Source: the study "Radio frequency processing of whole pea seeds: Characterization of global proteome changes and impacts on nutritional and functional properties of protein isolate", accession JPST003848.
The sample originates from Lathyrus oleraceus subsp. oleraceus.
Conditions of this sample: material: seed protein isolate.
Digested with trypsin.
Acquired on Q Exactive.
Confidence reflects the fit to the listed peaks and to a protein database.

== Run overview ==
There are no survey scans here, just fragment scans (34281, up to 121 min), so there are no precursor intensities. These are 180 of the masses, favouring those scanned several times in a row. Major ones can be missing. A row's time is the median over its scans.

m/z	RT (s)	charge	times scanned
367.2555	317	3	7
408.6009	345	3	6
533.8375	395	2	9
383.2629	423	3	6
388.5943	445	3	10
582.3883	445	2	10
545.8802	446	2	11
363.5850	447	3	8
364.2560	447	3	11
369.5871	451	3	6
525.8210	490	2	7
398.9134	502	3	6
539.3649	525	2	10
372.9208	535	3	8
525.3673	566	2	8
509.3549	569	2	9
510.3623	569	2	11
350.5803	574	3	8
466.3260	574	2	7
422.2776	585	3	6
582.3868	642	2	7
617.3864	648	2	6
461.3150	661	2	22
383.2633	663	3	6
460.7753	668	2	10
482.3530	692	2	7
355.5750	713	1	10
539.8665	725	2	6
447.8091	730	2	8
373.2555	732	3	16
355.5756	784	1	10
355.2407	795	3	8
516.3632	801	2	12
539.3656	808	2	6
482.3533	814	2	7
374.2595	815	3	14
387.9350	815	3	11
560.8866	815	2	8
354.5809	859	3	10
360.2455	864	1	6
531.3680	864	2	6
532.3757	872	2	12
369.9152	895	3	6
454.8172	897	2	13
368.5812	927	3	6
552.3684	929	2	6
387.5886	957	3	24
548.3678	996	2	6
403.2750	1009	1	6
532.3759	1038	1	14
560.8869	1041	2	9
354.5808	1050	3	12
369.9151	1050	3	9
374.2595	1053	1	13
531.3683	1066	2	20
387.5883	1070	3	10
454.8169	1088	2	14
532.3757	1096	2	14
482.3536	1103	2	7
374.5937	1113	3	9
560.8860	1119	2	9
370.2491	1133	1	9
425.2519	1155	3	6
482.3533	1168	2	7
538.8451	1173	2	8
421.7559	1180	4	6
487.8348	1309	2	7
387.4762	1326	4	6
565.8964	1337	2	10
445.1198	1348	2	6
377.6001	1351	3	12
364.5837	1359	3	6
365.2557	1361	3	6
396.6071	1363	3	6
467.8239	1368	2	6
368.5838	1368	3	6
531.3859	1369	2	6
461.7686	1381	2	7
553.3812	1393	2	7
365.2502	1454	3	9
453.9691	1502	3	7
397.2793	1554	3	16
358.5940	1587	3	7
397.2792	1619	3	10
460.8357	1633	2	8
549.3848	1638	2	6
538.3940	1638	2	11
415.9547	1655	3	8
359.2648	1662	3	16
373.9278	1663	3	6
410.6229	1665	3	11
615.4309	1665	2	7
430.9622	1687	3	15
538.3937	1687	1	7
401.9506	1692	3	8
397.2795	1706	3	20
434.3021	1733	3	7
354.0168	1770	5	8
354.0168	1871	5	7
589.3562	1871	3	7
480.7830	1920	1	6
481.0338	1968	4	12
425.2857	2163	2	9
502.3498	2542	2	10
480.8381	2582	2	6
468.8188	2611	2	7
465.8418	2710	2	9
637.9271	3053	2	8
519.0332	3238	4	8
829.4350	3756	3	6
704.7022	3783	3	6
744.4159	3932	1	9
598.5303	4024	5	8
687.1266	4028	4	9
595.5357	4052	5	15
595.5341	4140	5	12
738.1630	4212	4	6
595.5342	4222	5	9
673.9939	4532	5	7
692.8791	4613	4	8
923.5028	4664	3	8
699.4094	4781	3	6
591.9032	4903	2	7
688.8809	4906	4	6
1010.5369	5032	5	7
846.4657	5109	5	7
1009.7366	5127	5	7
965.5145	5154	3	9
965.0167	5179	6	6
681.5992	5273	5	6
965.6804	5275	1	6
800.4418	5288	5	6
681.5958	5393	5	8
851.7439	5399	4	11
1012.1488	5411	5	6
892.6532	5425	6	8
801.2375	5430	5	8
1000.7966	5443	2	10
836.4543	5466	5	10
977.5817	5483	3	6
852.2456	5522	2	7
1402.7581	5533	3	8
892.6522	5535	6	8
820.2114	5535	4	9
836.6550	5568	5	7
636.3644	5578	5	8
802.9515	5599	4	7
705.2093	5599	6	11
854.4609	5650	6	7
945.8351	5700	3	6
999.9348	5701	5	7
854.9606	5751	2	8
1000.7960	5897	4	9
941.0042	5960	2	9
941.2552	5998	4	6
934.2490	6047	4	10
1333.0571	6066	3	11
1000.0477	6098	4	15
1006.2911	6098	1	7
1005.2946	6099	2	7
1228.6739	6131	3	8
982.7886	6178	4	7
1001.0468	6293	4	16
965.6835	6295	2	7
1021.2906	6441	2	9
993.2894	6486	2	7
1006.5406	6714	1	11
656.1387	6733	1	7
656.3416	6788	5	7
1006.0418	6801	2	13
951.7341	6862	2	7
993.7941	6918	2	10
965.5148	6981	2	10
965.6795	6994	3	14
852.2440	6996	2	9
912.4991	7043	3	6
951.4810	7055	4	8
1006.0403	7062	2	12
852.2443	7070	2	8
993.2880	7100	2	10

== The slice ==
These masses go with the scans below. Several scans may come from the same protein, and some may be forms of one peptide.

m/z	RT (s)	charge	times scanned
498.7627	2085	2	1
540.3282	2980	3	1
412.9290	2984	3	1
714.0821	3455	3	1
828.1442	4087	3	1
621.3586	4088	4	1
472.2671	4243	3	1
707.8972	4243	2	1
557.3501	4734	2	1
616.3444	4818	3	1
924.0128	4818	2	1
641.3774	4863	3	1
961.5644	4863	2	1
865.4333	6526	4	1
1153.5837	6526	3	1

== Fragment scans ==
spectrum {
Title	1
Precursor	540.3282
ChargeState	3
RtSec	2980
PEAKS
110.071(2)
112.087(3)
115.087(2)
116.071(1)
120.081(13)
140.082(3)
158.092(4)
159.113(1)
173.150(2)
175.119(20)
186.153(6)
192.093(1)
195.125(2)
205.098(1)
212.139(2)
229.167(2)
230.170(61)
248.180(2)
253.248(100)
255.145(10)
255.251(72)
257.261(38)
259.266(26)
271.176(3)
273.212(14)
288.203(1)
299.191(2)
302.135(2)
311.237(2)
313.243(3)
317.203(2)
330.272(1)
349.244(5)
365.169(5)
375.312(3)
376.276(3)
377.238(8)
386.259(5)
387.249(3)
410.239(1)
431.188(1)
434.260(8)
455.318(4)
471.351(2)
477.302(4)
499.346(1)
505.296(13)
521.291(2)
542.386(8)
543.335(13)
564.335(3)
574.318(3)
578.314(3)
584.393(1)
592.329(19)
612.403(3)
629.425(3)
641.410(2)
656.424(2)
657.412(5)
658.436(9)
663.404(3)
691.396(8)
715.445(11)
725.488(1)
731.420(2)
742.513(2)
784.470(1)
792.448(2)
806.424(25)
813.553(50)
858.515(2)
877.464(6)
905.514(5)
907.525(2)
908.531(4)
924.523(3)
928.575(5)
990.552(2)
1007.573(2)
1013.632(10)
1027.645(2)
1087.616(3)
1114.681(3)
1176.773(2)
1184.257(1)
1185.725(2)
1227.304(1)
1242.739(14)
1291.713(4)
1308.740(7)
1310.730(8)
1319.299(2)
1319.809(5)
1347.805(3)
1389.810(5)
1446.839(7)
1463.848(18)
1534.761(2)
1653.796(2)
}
Best match: (tmt)-FGASVDALK(tmt)PR
Confidence: confident, 99%
Source protein: Coatomer subunit gamma (KIW84_074296, A0A9D4ZWN5)
Marked peaks: {"112.087": "imm R-NH3", "120.081": "imm F", "158.092": "y1-NH3", "175.119": "y1", "230.170": "intact tag", "255.145": "y2-NH3", "302.135": "int(SVD)", "349.244": "a1", "377.238": "b1", "434.260": "b2", "477.302": "a3", "505.296": "b3", "542.386": "int(ALK(tmt))", "564.335": "a4", "574.318": "b4-H2O", "592.329": "b4", "612.403": "y3-NH3", "629.425": "y3", "657.412": "int(DALK(tmt))", "663.404": "a5", "691.396": "b5", "725.488": "y4-NH3", "742.513": "y4", "806.424": "b6", "813.553": "y5", "877.464": "b7", "928.575": "y6", "990.552": "b8", "1027.645": "y7", "1114.681": "y8", "1185.725": "y9", "1242.739": "y10", "1319.809": "a9", "1347.805": "b9"}

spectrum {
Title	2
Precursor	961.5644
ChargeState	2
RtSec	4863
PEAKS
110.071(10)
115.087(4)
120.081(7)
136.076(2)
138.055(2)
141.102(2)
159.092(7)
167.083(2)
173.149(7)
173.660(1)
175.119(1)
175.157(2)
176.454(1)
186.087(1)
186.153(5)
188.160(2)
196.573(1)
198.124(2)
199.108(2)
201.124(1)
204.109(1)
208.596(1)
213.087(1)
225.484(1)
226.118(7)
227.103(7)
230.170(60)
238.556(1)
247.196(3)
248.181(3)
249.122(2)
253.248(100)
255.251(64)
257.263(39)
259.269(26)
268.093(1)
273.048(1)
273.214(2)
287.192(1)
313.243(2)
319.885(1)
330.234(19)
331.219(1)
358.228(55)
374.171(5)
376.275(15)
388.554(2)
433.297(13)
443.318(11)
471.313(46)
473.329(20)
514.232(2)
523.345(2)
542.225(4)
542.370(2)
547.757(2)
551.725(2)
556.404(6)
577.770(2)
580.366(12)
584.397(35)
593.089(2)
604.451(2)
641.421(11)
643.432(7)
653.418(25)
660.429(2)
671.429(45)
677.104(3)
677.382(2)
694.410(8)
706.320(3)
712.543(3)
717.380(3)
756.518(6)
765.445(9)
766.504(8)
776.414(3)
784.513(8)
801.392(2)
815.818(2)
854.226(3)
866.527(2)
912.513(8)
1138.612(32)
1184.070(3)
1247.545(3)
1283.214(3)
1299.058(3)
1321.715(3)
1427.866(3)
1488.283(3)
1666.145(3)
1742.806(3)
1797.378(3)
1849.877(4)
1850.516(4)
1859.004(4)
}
Best match: (tmt)-QLLSIPEFANFGK(tmt)
Confidence: confident, 99%
Source protein: Coatomer subunit gamma (KIW84_074296, A0A9D4ZWN5)
Marked peaks: {"120.081": "imm F", "186.087": "int(AN)", "199.108": "int(PE-CO)", "201.124": "int(LS)", "227.103": "int(PE)", "230.170": "intact tag", "330.234": "a1", "358.228": "b1", "374.171": "int(PEF)", "376.275": "y1", "433.297": "y2", "443.318": "a2", "471.313": "b2", "556.404": "a3", "580.366": "y3", "584.397": "b3", "643.432": "a4", "653.418": "b4-H2O", "671.429": "b4", "677.382": "y4-NH3", "694.410": "y4", "706.320": "int(PEFANF)", "756.518": "a5", "765.445": "y5", "766.504": "b5-H2O", "784.513": "b5", "912.513": "y6", "1138.612": "y8"}

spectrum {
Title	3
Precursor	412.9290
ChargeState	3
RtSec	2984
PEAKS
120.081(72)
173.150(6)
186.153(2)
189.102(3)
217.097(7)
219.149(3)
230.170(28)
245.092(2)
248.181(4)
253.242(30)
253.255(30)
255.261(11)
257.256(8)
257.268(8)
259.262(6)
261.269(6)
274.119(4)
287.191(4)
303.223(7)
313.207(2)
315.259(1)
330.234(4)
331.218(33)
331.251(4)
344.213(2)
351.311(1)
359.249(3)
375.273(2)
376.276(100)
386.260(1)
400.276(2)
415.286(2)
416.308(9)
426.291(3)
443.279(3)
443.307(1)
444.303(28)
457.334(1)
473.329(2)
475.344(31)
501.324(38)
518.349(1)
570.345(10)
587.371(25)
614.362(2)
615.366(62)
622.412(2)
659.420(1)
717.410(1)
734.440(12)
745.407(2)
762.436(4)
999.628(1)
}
Best match: (tmt)-TLGNFVK(tmt)
Confidence: confident, 99%
Source protein: Small ribosomal subunit protein uS5 (KIW84_061277, A0A9D4W535)
Marked peaks: {"120.081": "imm F", "230.170": "intact tag", "303.223": "a1", "331.218": "b1", "359.249": "y1-NH3", "376.276": "y1", "416.308": "a2", "426.291": "b2-H2O", "444.303": "b2", "457.334": "y2-H2O", "473.329": "a3", "475.344": "y2", "501.324": "b3", "587.371": "a4", "615.366": "b4", "622.412": "y3", "734.440": "a5", "745.407": "b5-NH3", "762.436": "b5"}

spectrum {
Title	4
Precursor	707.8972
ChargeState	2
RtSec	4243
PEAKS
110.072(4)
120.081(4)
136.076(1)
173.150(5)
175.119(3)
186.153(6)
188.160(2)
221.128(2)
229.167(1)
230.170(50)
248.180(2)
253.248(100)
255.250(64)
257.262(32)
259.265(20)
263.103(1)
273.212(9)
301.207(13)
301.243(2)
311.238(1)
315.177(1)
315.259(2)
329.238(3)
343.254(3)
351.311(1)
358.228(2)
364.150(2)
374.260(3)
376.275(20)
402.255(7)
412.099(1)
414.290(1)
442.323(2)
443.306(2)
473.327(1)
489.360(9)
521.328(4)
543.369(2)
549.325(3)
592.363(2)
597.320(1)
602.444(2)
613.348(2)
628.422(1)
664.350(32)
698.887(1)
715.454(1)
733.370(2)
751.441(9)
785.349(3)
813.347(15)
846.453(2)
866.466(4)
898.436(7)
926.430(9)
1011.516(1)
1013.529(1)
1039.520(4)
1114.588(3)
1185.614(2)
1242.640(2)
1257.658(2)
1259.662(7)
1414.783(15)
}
Best match: [+229.1629]-ATFDC[+45.9877]LLK[+229.1629]
Confidence: fairly confident, 90%
Source protein: Small ribosomal subunit protein uS5 (KIW84_061277, A0A9D4W535)
Marked peaks: {"120.081": "imm F", "230.170": "intact tag", "273.212": "a1", "301.207": "b1", "364.150": "int(TFD)", "374.260": "a2", "376.275": "y1", "402.255": "b2", "412.099": "int(FDC[+45.9877])", "489.360": "y2", "521.328": "a3", "549.325": "b3", "602.444": "y3", "664.350": "b4", "698.887": "parent-H2O^2", "751.441": "y4", "785.349": "a5", "813.347": "b5", "866.466": "y5", "898.436": "a6", "926.430": "b6", "1011.516": "a7", "1013.529": "y6", "1039.520": "b7", "1114.588": "y7", "1414.783": "parent"}

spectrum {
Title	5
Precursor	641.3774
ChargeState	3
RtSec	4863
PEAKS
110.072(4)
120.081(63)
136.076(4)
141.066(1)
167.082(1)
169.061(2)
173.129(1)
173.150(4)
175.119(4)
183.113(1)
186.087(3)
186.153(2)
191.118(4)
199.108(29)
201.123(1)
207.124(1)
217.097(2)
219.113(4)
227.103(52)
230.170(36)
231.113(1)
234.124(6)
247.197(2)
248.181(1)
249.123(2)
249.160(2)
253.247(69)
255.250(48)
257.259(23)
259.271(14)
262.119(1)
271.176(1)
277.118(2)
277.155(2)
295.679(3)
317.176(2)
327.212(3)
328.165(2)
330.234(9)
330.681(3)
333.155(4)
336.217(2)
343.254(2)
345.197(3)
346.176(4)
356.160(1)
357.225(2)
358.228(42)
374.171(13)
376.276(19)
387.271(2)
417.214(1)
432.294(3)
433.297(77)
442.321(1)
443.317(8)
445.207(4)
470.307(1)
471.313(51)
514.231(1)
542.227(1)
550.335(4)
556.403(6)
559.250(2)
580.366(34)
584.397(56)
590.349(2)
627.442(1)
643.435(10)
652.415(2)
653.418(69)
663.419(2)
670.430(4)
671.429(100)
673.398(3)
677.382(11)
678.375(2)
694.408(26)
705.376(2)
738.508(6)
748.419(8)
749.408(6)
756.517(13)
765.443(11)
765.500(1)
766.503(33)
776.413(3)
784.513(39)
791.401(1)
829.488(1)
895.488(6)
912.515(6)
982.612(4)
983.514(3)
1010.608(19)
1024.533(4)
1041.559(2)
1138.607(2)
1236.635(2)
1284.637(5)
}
The same neutral mass as scan 2, in a different charge state and at about the same time. The peaks in common include scan 2's b5, y1, y2, y3, y4, y5, y6 and y8.
Best match: (tmt)-QLLSIPEFANFGK(tmt)
Confidence: confident, 99%
Source protein: Coatomer subunit gamma (KIW84_074296, A0A9D4ZWN5)
Marked peaks: {"120.081": "imm F", "173.129": "int(LS-CO)", "183.113": "int(LS-H2O)", "186.087": "int(AN)", "191.118": "int(FA-CO)", "199.108": "int(PE-CO)", "201.123": "int(LS)", "219.113": "int(FA)", "227.103": "int(PE)", "230.170": "intact tag", "234.124": "int(NF-CO)", "249.123": "int(EF-CO)", "262.119": "int(NF)", "277.118": "int(EF)", "330.234": "a1", "333.155": "int(FAN)", "356.160": "int(PEF-H2O)", "358.228": "b1", "374.171": "int(PEF)", "376.276": "y1", "433.297": "y2", "443.317": "a2", "445.207": "int(PEFA)", "471.313": "b2", "556.403": "a3", "559.250": "int(PEFAN)", "580.366": "y3", "584.397": "b3", "643.435": "a4", "653.418": "b4-H2O", "671.429": "b4", "677.382": "y4-NH3", "694.408": "y4", "748.419": "y5-NH3", "756.517": "a5", "765.443": "y5", "766.503": "b5-H2O", "784.513": "b5", "895.488": "y6-NH3", "912.515": "y6", "982.612": "a7", "1010.608": "b7", "1024.533": "y7-NH3", "1041.559": "y7", "1138.607": "y8"}

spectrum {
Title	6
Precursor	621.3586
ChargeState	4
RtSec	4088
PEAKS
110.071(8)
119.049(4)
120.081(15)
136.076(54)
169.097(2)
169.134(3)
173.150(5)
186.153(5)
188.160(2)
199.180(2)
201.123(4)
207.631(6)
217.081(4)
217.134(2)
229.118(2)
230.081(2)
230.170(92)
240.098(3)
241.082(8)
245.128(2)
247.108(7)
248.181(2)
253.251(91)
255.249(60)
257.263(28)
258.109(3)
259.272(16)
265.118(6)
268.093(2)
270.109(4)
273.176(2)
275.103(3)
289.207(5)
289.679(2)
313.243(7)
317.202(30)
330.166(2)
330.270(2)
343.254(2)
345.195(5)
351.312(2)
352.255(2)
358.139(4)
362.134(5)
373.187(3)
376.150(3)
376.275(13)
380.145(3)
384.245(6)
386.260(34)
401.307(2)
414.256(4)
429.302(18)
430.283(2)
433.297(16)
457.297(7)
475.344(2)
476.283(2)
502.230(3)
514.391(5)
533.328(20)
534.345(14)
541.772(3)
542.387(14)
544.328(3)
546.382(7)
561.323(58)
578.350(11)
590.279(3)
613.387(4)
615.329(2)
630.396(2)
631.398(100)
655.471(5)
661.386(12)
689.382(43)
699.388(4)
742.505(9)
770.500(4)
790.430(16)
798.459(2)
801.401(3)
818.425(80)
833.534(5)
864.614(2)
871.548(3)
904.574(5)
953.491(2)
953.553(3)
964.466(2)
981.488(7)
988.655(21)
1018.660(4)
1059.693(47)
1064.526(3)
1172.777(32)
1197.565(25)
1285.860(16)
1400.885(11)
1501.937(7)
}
Best match: (tmt)-SPFQEYTDLLAK(tmt)PTGK(tmt)
Confidence: confident, 99%
Source protein: Small ribosomal subunit protein uS5 (KIW84_061277, A0A9D4W535)
Marked peaks: {"120.081": "imm F", "136.076": "imm Y", "201.123": "int(DL-CO)", "217.081": "int(TD)", "217.134": "int(PF-CO)", "229.118": "int(DL)", "230.170": "intact tag", "240.098": "int(QE-H2O)", "245.128": "int(PF)", "247.108": "int(YT-H2O)", "258.109": "int(QE)", "265.118": "int(YT)", "289.207": "a1", "317.202": "b1", "330.166": "int(TDL)", "362.134": "int(YTD-H2O)", "373.187": "int(PFQ)", "376.275": "y1", "380.145": "int(YTD)", "386.260": "a2", "401.307": "int(AK(tmt)-CO)", "414.256": "b2", "429.302": "int(AK(tmt))", "433.297": "y2", "502.230": "int(PFQE)", "533.328": "a3", "534.345": "y3", "542.387": "int(LAK(tmt))", "561.323": "b3", "613.387": "y4-H2O", "631.398": "y4", "655.471": "int(LLAK(tmt))", "661.386": "a4", "689.382": "b4", "790.430": "a5", "801.401": "b5-NH3", "818.425": "b5", "953.491": "a6", "964.466": "b6-NH3", "981.488": "b6", "988.655": "y5", "1059.693": "y6", "1064.526": "b7-H2O", "1172.777": "y7", "1197.565": "b8", "1285.860": "y8", "1400.885": "y9", "1501.937": "y10"}

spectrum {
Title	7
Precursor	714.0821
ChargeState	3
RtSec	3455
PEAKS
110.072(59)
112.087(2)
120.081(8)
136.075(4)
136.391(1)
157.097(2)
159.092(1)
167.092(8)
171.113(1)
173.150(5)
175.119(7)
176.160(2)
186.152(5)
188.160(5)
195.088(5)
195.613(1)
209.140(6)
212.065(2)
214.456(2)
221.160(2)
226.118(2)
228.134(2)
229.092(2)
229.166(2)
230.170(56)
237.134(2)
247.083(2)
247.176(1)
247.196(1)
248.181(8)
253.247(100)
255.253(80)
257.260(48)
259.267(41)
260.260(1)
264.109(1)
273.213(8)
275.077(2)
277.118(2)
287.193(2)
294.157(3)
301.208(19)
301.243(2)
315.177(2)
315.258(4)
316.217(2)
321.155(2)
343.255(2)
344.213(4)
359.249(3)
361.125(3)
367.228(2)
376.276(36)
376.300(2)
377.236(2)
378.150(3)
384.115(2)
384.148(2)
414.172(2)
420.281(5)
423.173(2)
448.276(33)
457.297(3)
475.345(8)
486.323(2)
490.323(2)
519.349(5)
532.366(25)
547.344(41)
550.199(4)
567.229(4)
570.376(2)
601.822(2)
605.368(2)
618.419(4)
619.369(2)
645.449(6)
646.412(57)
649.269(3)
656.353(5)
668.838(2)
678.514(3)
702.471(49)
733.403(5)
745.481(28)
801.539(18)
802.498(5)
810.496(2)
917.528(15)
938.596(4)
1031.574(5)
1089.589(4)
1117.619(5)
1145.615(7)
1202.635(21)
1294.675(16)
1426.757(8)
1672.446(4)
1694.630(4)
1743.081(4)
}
Best match: (tmt)-AFVVVGDNNGHVGLGVK(tmt)
Confidence: confident, 99%
Source protein: Small ribosomal subunit protein uS5 (KIW84_061277, A0A9D4W535)
Marked peaks: {"110.072": "imm H", "120.081": "imm F", "157.097": "int(VG)", "167.092": "int(GH-CO)", "171.113": "int(GL)", "195.088": "int(GH)", "209.140": "int(HV-CO)", "228.134": "int(GLG)", "229.092": "int(NN)", "230.170": "intact tag", "237.134": "int(HV)", "273.213": "a1", "294.157": "int(GHV)", "301.208": "b1", "359.249": "y1-NH3", "376.276": "y1", "420.281": "a2", "423.173": "int(NNGH)", "448.276": "b2", "475.345": "y2", "519.349": "a3", "532.366": "y3", "547.344": "b3", "618.419": "a4", "645.449": "y4", "646.412": "b4", "702.471": "y5", "745.481": "b5", "801.539": "y6", "802.498": "b6", "917.528": "b7", "938.596": "y7", "1031.574": "b8", "1117.619": "a9", "1145.615": "b9", "1202.635": "b10"}

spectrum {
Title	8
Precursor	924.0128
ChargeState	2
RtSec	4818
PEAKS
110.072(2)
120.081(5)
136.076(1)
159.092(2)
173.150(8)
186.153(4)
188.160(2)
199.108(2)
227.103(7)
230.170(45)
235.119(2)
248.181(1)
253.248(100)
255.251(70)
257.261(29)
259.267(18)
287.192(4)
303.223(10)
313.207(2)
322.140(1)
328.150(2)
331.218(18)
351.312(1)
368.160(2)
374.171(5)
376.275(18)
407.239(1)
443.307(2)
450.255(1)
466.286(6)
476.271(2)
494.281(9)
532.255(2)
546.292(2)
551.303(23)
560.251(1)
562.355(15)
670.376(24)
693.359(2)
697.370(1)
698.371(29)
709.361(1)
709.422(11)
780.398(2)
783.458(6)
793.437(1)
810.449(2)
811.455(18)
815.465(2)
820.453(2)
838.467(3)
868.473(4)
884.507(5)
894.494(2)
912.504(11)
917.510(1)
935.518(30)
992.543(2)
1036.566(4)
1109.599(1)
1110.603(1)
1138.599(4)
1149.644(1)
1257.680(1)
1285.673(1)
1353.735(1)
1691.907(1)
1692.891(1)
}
Best match: (tmt)-TYGFLTPEFWK(tmt)
Confidence: confident, 99%
Source protein: Small ribosomal subunit protein uS5 (KIW84_061277, A0A9D4W535)
Marked peaks: {"120.081": "imm F", "136.076": "imm Y", "159.092": "imm W", "230.170": "intact tag", "303.223": "a1", "328.150": "int(TPE)", "331.218": "b1", "368.160": "int(YGF)", "374.171": "int(PEF)", "376.275": "y1", "466.286": "a2", "476.271": "b2-H2O", "494.281": "b2", "551.303": "b3", "560.251": "int(PEFW)", "562.355": "y2", "670.376": "a4", "698.371": "b4", "709.422": "y3", "783.458": "a5", "793.437": "b5-H2O", "811.455": "b5", "820.453": "y4-H2O", "838.467": "y4", "884.507": "a6", "894.494": "b6-H2O", "912.504": "b6", "917.510": "y5-H2O", "935.518": "y5", "1036.566": "y6", "1110.603": "a8", "1138.599": "b8", "1149.644": "y7", "1285.673": "b9", "1353.735": "y9"}

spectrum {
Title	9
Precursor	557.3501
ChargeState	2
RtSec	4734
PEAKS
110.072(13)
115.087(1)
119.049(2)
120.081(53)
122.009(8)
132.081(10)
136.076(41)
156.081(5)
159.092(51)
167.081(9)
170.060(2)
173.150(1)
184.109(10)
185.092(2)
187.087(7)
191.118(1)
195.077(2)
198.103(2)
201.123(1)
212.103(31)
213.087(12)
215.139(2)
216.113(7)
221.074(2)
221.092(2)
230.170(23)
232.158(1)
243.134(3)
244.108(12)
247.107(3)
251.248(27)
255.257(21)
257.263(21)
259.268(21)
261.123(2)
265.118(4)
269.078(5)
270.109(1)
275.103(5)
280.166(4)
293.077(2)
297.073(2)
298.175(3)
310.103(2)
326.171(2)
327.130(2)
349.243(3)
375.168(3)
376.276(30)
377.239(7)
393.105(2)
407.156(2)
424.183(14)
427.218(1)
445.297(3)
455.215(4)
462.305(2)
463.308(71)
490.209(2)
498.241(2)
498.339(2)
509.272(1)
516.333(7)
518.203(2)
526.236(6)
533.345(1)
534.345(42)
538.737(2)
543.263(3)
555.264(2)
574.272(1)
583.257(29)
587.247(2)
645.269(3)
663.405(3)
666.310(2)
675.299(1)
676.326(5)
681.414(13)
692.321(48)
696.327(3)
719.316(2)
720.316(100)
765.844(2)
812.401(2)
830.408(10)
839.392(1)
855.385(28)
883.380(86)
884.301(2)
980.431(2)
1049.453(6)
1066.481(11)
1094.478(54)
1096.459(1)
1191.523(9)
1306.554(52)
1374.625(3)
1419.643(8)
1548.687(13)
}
Best match: no peptide assigned

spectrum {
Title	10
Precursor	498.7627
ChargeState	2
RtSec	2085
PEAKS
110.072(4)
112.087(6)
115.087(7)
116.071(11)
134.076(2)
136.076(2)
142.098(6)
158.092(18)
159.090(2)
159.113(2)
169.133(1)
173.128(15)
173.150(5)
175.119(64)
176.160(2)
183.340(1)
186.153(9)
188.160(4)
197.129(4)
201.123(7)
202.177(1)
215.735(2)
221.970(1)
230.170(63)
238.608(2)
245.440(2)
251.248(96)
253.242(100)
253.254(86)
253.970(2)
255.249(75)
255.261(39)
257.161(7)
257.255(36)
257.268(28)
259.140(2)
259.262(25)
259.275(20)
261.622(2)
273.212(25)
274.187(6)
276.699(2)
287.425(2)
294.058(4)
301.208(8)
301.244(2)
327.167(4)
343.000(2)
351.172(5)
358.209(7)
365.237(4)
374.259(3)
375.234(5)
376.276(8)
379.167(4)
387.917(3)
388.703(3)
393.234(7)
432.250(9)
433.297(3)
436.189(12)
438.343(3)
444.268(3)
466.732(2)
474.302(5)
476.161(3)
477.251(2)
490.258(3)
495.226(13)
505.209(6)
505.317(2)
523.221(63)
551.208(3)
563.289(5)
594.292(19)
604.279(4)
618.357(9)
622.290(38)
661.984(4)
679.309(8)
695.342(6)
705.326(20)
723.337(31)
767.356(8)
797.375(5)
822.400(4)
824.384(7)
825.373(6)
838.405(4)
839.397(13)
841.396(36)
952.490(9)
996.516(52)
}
Best match: [+229.1629]-C[+45.9877]GSVTVR
Confidence: fairly confident, 90%
Source protein: Small ribosomal subunit protein uS5 (KIW84_061277, A0A9D4W535)
Marked peaks: {"112.087": "imm R-NH3", "158.092": "y1-NH3", "175.119": "y1", "230.170": "intact tag", "257.161": "y2-NH3", "274.187": "y2", "351.172": "a1", "358.209": "y3-NH3", "375.234": "y3", "379.167": "b1", "436.189": "b2", "474.302": "y4", "495.226": "a3", "505.209": "b3-H2O", "523.221": "b3", "594.292": "a4", "604.279": "b4-H2O", "618.357": "y6", "622.290": "b4", "695.342": "a5", "705.326": "b5-H2O", "723.337": "b5", "822.400": "b6", "996.516": "parent"}

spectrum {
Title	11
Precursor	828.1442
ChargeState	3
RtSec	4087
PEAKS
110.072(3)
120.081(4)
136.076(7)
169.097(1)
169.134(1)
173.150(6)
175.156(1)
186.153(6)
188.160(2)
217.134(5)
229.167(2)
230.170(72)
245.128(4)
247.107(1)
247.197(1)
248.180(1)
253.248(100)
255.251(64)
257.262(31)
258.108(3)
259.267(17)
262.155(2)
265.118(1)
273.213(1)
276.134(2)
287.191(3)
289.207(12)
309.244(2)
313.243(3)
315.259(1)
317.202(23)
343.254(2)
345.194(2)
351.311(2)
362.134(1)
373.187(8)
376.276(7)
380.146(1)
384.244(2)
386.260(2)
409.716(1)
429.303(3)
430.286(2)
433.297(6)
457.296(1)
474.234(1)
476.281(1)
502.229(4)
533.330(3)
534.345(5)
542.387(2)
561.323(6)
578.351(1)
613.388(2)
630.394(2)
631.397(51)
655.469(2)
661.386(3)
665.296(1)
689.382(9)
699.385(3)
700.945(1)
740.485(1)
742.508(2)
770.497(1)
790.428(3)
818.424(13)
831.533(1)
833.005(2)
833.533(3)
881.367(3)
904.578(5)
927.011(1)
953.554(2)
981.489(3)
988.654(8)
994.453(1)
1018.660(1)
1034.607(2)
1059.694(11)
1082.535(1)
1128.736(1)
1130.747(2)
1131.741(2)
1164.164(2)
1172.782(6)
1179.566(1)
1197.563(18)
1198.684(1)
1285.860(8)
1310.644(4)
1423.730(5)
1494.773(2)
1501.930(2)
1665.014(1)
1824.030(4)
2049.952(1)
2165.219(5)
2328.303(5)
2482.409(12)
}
Same neutral mass as scan 6, in a different charge state and at about the same time. Shared peaks include that scan's y2, y3, y4, y5, y6, y7, y8 and y10.
Best match: (tmt)-SPFQEYTDLLAK(tmt)PTGK(tmt)
Confidence: confident, 99%
Source protein: Small ribosomal subunit protein uS5 (KIW84_061277, A0A9D4W535)
Marked peaks: {"120.081": "imm F", "136.076": "imm Y", "230.170": "intact tag", "289.207": "a1", "317.202": "b1", "362.134": "int(YTD-H2O)", "373.187": "int(PFQ)", "376.276": "y1", "380.146": "int(YTD)", "386.260": "a2", "433.297": "y2", "502.229": "int(PFQE)", "533.330": "a3", "534.345": "y3", "542.387": "int(LAK(tmt))", "561.323": "b3", "613.388": "y4-H2O", "631.397": "y4", "655.469": "int(LLAK(tmt))", "661.386": "a4", "665.296": "int(PFQEY)", "689.382": "b4", "700.945": "y9^2", "790.428": "a5", "818.424": "b5", "833.005": "y11^2", "981.489": "b6", "988.654": "y5", "1059.694": "y6", "1082.535": "b7", "1172.782": "y7", "1197.563": "b8", "1285.860": "y8", "1310.644": "b9", "1423.730": "b10", "1494.773": "b11", "1501.930": "y10", "2482.409": "parent"}

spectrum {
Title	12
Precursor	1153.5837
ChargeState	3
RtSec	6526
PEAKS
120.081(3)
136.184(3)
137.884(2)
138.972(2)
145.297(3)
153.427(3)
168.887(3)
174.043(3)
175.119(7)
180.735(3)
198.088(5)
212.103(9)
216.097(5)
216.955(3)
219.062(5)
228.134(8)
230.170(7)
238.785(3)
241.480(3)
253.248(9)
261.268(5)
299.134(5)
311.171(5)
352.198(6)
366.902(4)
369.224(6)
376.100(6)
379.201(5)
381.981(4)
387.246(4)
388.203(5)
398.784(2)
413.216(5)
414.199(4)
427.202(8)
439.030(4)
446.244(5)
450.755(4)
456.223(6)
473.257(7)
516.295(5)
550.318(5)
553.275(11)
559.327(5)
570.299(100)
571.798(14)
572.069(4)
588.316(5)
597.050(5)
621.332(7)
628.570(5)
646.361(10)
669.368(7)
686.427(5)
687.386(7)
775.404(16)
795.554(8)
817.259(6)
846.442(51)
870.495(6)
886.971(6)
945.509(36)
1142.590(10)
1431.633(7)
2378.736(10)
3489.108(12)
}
Best match: [+229.1629]-ESLSEAVNTVINLLGMQPC[+45.9877]EGTEVVPPNSR
Confidence: fairly confident, 90%
Source protein: Coatomer subunit gamma (KIW84_074296, A0A9D4ZWN5)
Marked peaks: {"175.119": "y1", "198.088": "int(NT-H2O)", "212.103": "int(PN)", "216.097": "int(NT)", "228.134": "int(IN)", "230.170": "intact tag", "299.134": "int(PNS)", "376.100": "int(PC[+45.9877]E)", "414.199": "int(EAVN)", "446.244": "b2", "456.223": "y4-NH3", "553.275": "y5-NH3", "559.327": "b3", "570.299": "y5", "646.361": "b4", "669.368": "y6", "775.404": "b5", "846.442": "b6", "945.509": "b7", "1142.590": "b9-H2O"}

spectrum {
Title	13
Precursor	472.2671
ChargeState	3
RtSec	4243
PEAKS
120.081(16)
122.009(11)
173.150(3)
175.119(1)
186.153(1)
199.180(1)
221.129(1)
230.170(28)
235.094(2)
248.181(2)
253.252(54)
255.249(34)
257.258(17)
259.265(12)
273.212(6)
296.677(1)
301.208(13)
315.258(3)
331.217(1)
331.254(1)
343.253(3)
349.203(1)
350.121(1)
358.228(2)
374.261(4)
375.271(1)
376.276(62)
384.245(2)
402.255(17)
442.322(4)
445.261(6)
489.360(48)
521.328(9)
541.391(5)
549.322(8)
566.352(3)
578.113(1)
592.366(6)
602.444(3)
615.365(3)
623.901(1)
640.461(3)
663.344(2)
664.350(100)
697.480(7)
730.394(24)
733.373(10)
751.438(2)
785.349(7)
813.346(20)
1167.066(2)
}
The same neutral mass as scan 4, in a different charge state and at about the same time. Shared peaks include that scan's b2, b3, b4, b5, y1, y2, y3 and y4.
Best match: [+229.1629]-ATFDC[+45.9877]LLK[+229.1629]
Confidence: fairly confident, 90%
Source protein: Small ribosomal subunit protein uS5 (KIW84_061277, A0A9D4W535)
Marked peaks: {"120.081": "imm F", "230.170": "intact tag", "273.212": "a1", "301.208": "b1", "374.261": "a2", "376.276": "y1", "384.245": "b2-H2O", "402.255": "b2", "489.360": "y2", "521.328": "a3", "549.322": "b3", "602.444": "y3", "664.350": "b4", "751.438": "y4", "785.349": "a5", "813.346": "b5"}

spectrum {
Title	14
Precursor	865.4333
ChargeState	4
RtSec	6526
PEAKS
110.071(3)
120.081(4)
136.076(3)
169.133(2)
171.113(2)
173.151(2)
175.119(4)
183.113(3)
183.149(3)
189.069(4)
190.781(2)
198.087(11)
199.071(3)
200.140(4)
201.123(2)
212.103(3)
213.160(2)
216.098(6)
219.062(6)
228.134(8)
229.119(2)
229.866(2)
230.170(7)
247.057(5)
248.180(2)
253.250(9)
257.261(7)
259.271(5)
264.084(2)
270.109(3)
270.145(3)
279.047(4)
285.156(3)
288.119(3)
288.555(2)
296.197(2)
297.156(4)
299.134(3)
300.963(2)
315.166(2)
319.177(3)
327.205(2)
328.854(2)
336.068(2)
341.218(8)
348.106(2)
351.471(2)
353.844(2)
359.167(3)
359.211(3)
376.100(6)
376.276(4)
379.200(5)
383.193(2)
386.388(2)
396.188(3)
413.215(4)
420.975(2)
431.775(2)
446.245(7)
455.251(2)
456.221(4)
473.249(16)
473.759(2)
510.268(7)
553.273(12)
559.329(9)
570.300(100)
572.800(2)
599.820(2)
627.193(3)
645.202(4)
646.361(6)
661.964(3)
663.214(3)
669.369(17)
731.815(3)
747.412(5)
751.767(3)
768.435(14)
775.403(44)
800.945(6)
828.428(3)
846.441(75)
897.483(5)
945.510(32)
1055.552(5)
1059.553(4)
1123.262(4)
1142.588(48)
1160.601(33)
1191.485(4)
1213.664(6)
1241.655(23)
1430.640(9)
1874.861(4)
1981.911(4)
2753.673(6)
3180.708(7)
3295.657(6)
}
Same neutral mass as scan 12, at another charge and at about the same time. The peaks in common include that scan's b3, b4, b5, b6, b7, y1, y5 and y6.
Best match: [+229.1629]-ESLSEAVNTVINLLGMQPC[+45.9877]EGTEVVPPNSR
Confidence: fairly confident, 90%
Source protein: Coatomer subunit gamma (KIW84_074296, A0A9D4ZWN5)
Marked peaks: {"171.113": "int(AV)", "175.119": "y1", "183.113": "int(SL-H2O)", "189.069": "int(GM)", "198.087": "int(NT-H2O)", "200.140": "int(IN-CO)", "201.123": "int(SL)", "212.103": "int(PN)", "213.160": "int(VI)", "216.098": "int(NT)", "219.062": "int(PC[+45.9877]-CO)", "228.134": "int(IN)", "229.119": "int(EV)", "230.170": "intact tag", "247.057": "int(PC[+45.9877])", "270.109": "int(SEA-H2O)", "279.047": "int(C[+45.9877]E)", "285.156": "int(AVN)", "288.119": "int(SEA)", "296.197": "int(VVP)", "297.156": "int(VNT-H2O)", "299.134": "int(PNS)", "315.166": "int(VNT)", "327.205": "int(VIN)", "336.068": "int(C[+45.9877]EG)", "341.218": "int(INL)", "359.167": "y3-NH3", "359.211": "b1", "376.100": "int(PC[+45.9877]E)", "396.188": "int(PPNS)", "446.245": "b2", "456.221": "y4-NH3", "473.249": "y4", "553.273": "y5-NH3", "559.329": "b3", "570.300": "y5", "646.361": "b4", "663.214": "int(PC[+45.9877]EGTE)", "669.369": "y6", "747.412": "a5", "768.435": "y7", "775.403": "b5", "828.428": "b6-H2O", "846.441": "b6", "897.483": "y8", "945.510": "b7", "1055.552": "y10", "1059.553": "b8", "1142.588": "b9-H2O", "1160.601": "b9", "1241.655": "b10-H2O", "1430.640": "y13"}

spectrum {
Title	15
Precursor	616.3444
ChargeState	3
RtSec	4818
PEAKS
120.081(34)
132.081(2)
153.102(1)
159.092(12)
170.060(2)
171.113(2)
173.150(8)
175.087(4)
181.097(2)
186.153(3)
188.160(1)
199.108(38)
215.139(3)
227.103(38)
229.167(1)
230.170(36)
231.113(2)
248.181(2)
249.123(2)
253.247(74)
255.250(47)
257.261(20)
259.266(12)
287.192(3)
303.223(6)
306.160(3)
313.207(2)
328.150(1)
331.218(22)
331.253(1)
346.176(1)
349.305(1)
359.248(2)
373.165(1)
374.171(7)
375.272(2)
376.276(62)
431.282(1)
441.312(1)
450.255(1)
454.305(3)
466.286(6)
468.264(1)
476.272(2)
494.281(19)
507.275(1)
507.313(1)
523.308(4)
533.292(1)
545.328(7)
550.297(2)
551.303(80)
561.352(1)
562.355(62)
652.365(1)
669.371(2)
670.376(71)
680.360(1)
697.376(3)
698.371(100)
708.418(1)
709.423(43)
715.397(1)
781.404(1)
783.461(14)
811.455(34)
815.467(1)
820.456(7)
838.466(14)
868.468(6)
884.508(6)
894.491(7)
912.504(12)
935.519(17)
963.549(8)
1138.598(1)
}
The same neutral mass as scan 8, in a different charge state and at about the same time. Recurring here: that scan's b5, b6, b8, y1, y2, y3, y4 and y5.
Best match: (tmt)-TYGFLTPEFWK(tmt)
Confidence: confident, 99%
Source protein: Small ribosomal subunit protein uS5 (KIW84_061277, A0A9D4W535)
Marked peaks: {"120.081": "imm F", "159.092": "imm W", "171.113": "int(TP-CO)", "181.097": "int(TP-H2O)", "199.108": "int(TP)", "215.139": "int(LT)", "227.103": "int(PE)", "230.170": "intact tag", "303.223": "a1", "328.150": "int(TPE)", "331.218": "b1", "359.248": "y1-NH3", "374.171": "int(PEF)", "376.276": "y1", "466.286": "a2", "468.264": "y5^2", "476.272": "b2-H2O", "494.281": "b2", "523.308": "a3", "533.292": "b3-H2O", "545.328": "y2-NH3", "551.303": "b3", "562.355": "y2", "670.376": "a4", "680.360": "b4-H2O", "698.371": "b4", "709.423": "y3", "783.461": "a5", "811.455": "b5", "820.456": "y4-H2O", "838.466": "y4", "884.508": "a6", "894.491": "b6-H2O", "912.504": "b6", "935.519": "y5", "1138.598": "b8"}

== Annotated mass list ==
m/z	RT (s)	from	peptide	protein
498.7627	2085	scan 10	[+229.1629]-C[+45.9877]GSVTVR	Small ribosomal subunit protein uS5 (A0A9D4W535)
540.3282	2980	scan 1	(tmt)-FGASVDALK(tmt)PR	Coatomer subunit gamma (A0A9D4ZWN5)
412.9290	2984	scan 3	(tmt)-TLGNFVK(tmt)	Small ribosomal subunit protein uS5 (A0A9D4W535)
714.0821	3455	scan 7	(tmt)-AFVVVGDNNGHVGLGVK(tmt)	Small ribosomal subunit protein uS5 (A0A9D4W535)
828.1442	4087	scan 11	(tmt)-SPFQEYTDLLAK(tmt)PTGK(tmt)	Small ribosomal subunit protein uS5 (A0A9D4W535)
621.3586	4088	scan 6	(tmt)-SPFQEYTDLLAK(tmt)PTGK(tmt)	Small ribosomal subunit protein uS5 (A0A9D4W535)
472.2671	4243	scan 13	[+229.1629]-ATFDC[+45.9877]LLK[+229.1629]	Small ribosomal subunit protein uS5 (A0A9D4W535)
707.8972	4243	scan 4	[+229.1629]-ATFDC[+45.9877]LLK[+229.1629]	Small ribosomal subunit protein uS5 (A0A9D4W535)
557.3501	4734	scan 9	not assigned	-
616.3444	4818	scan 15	(tmt)-TYGFLTPEFWK(tmt)	Small ribosomal subunit protein uS5 (A0A9D4W535)
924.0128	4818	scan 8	(tmt)-TYGFLTPEFWK(tmt)	Small ribosomal subunit protein uS5 (A0A9D4W535)
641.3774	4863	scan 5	(tmt)-QLLSIPEFANFGK(tmt)	Coatomer subunit gamma (A0A9D4ZWN5)
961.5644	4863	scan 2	(tmt)-QLLSIPEFANFGK(tmt)	Coatomer subunit gamma (A0A9D4ZWN5)
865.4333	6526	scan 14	[+229.1629]-ESLSEAVNTVINLLGMQPC[+45.9877]EGTEVVPPNSR	Coatomer subunit gamma (A0A9D4ZWN5)
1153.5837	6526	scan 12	[+229.1629]-ESLSEAVNTVINLLGMQPC[+45.9877]EGTEVVPPNSR	Coatomer subunit gamma (A0A9D4ZWN5)

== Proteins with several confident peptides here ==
- Scans 1, 2, 5, 12 and 14: 3 peptides of Coatomer subunit gamma (KIW84_074296, A0A9D4ZWN5). These scans cover residues 503-513, 623-635 and 801-830 of its 884 residues.
- Scans 3, 4, 6, 7, 8, 10, 11, 13 and 15: 6 peptides of Small ribosomal subunit protein uS5 (KIW84_061277, A0A9D4W535). These scans cover residues 113-129, 175-181, 219-244 and 251-266 of its 277 residues.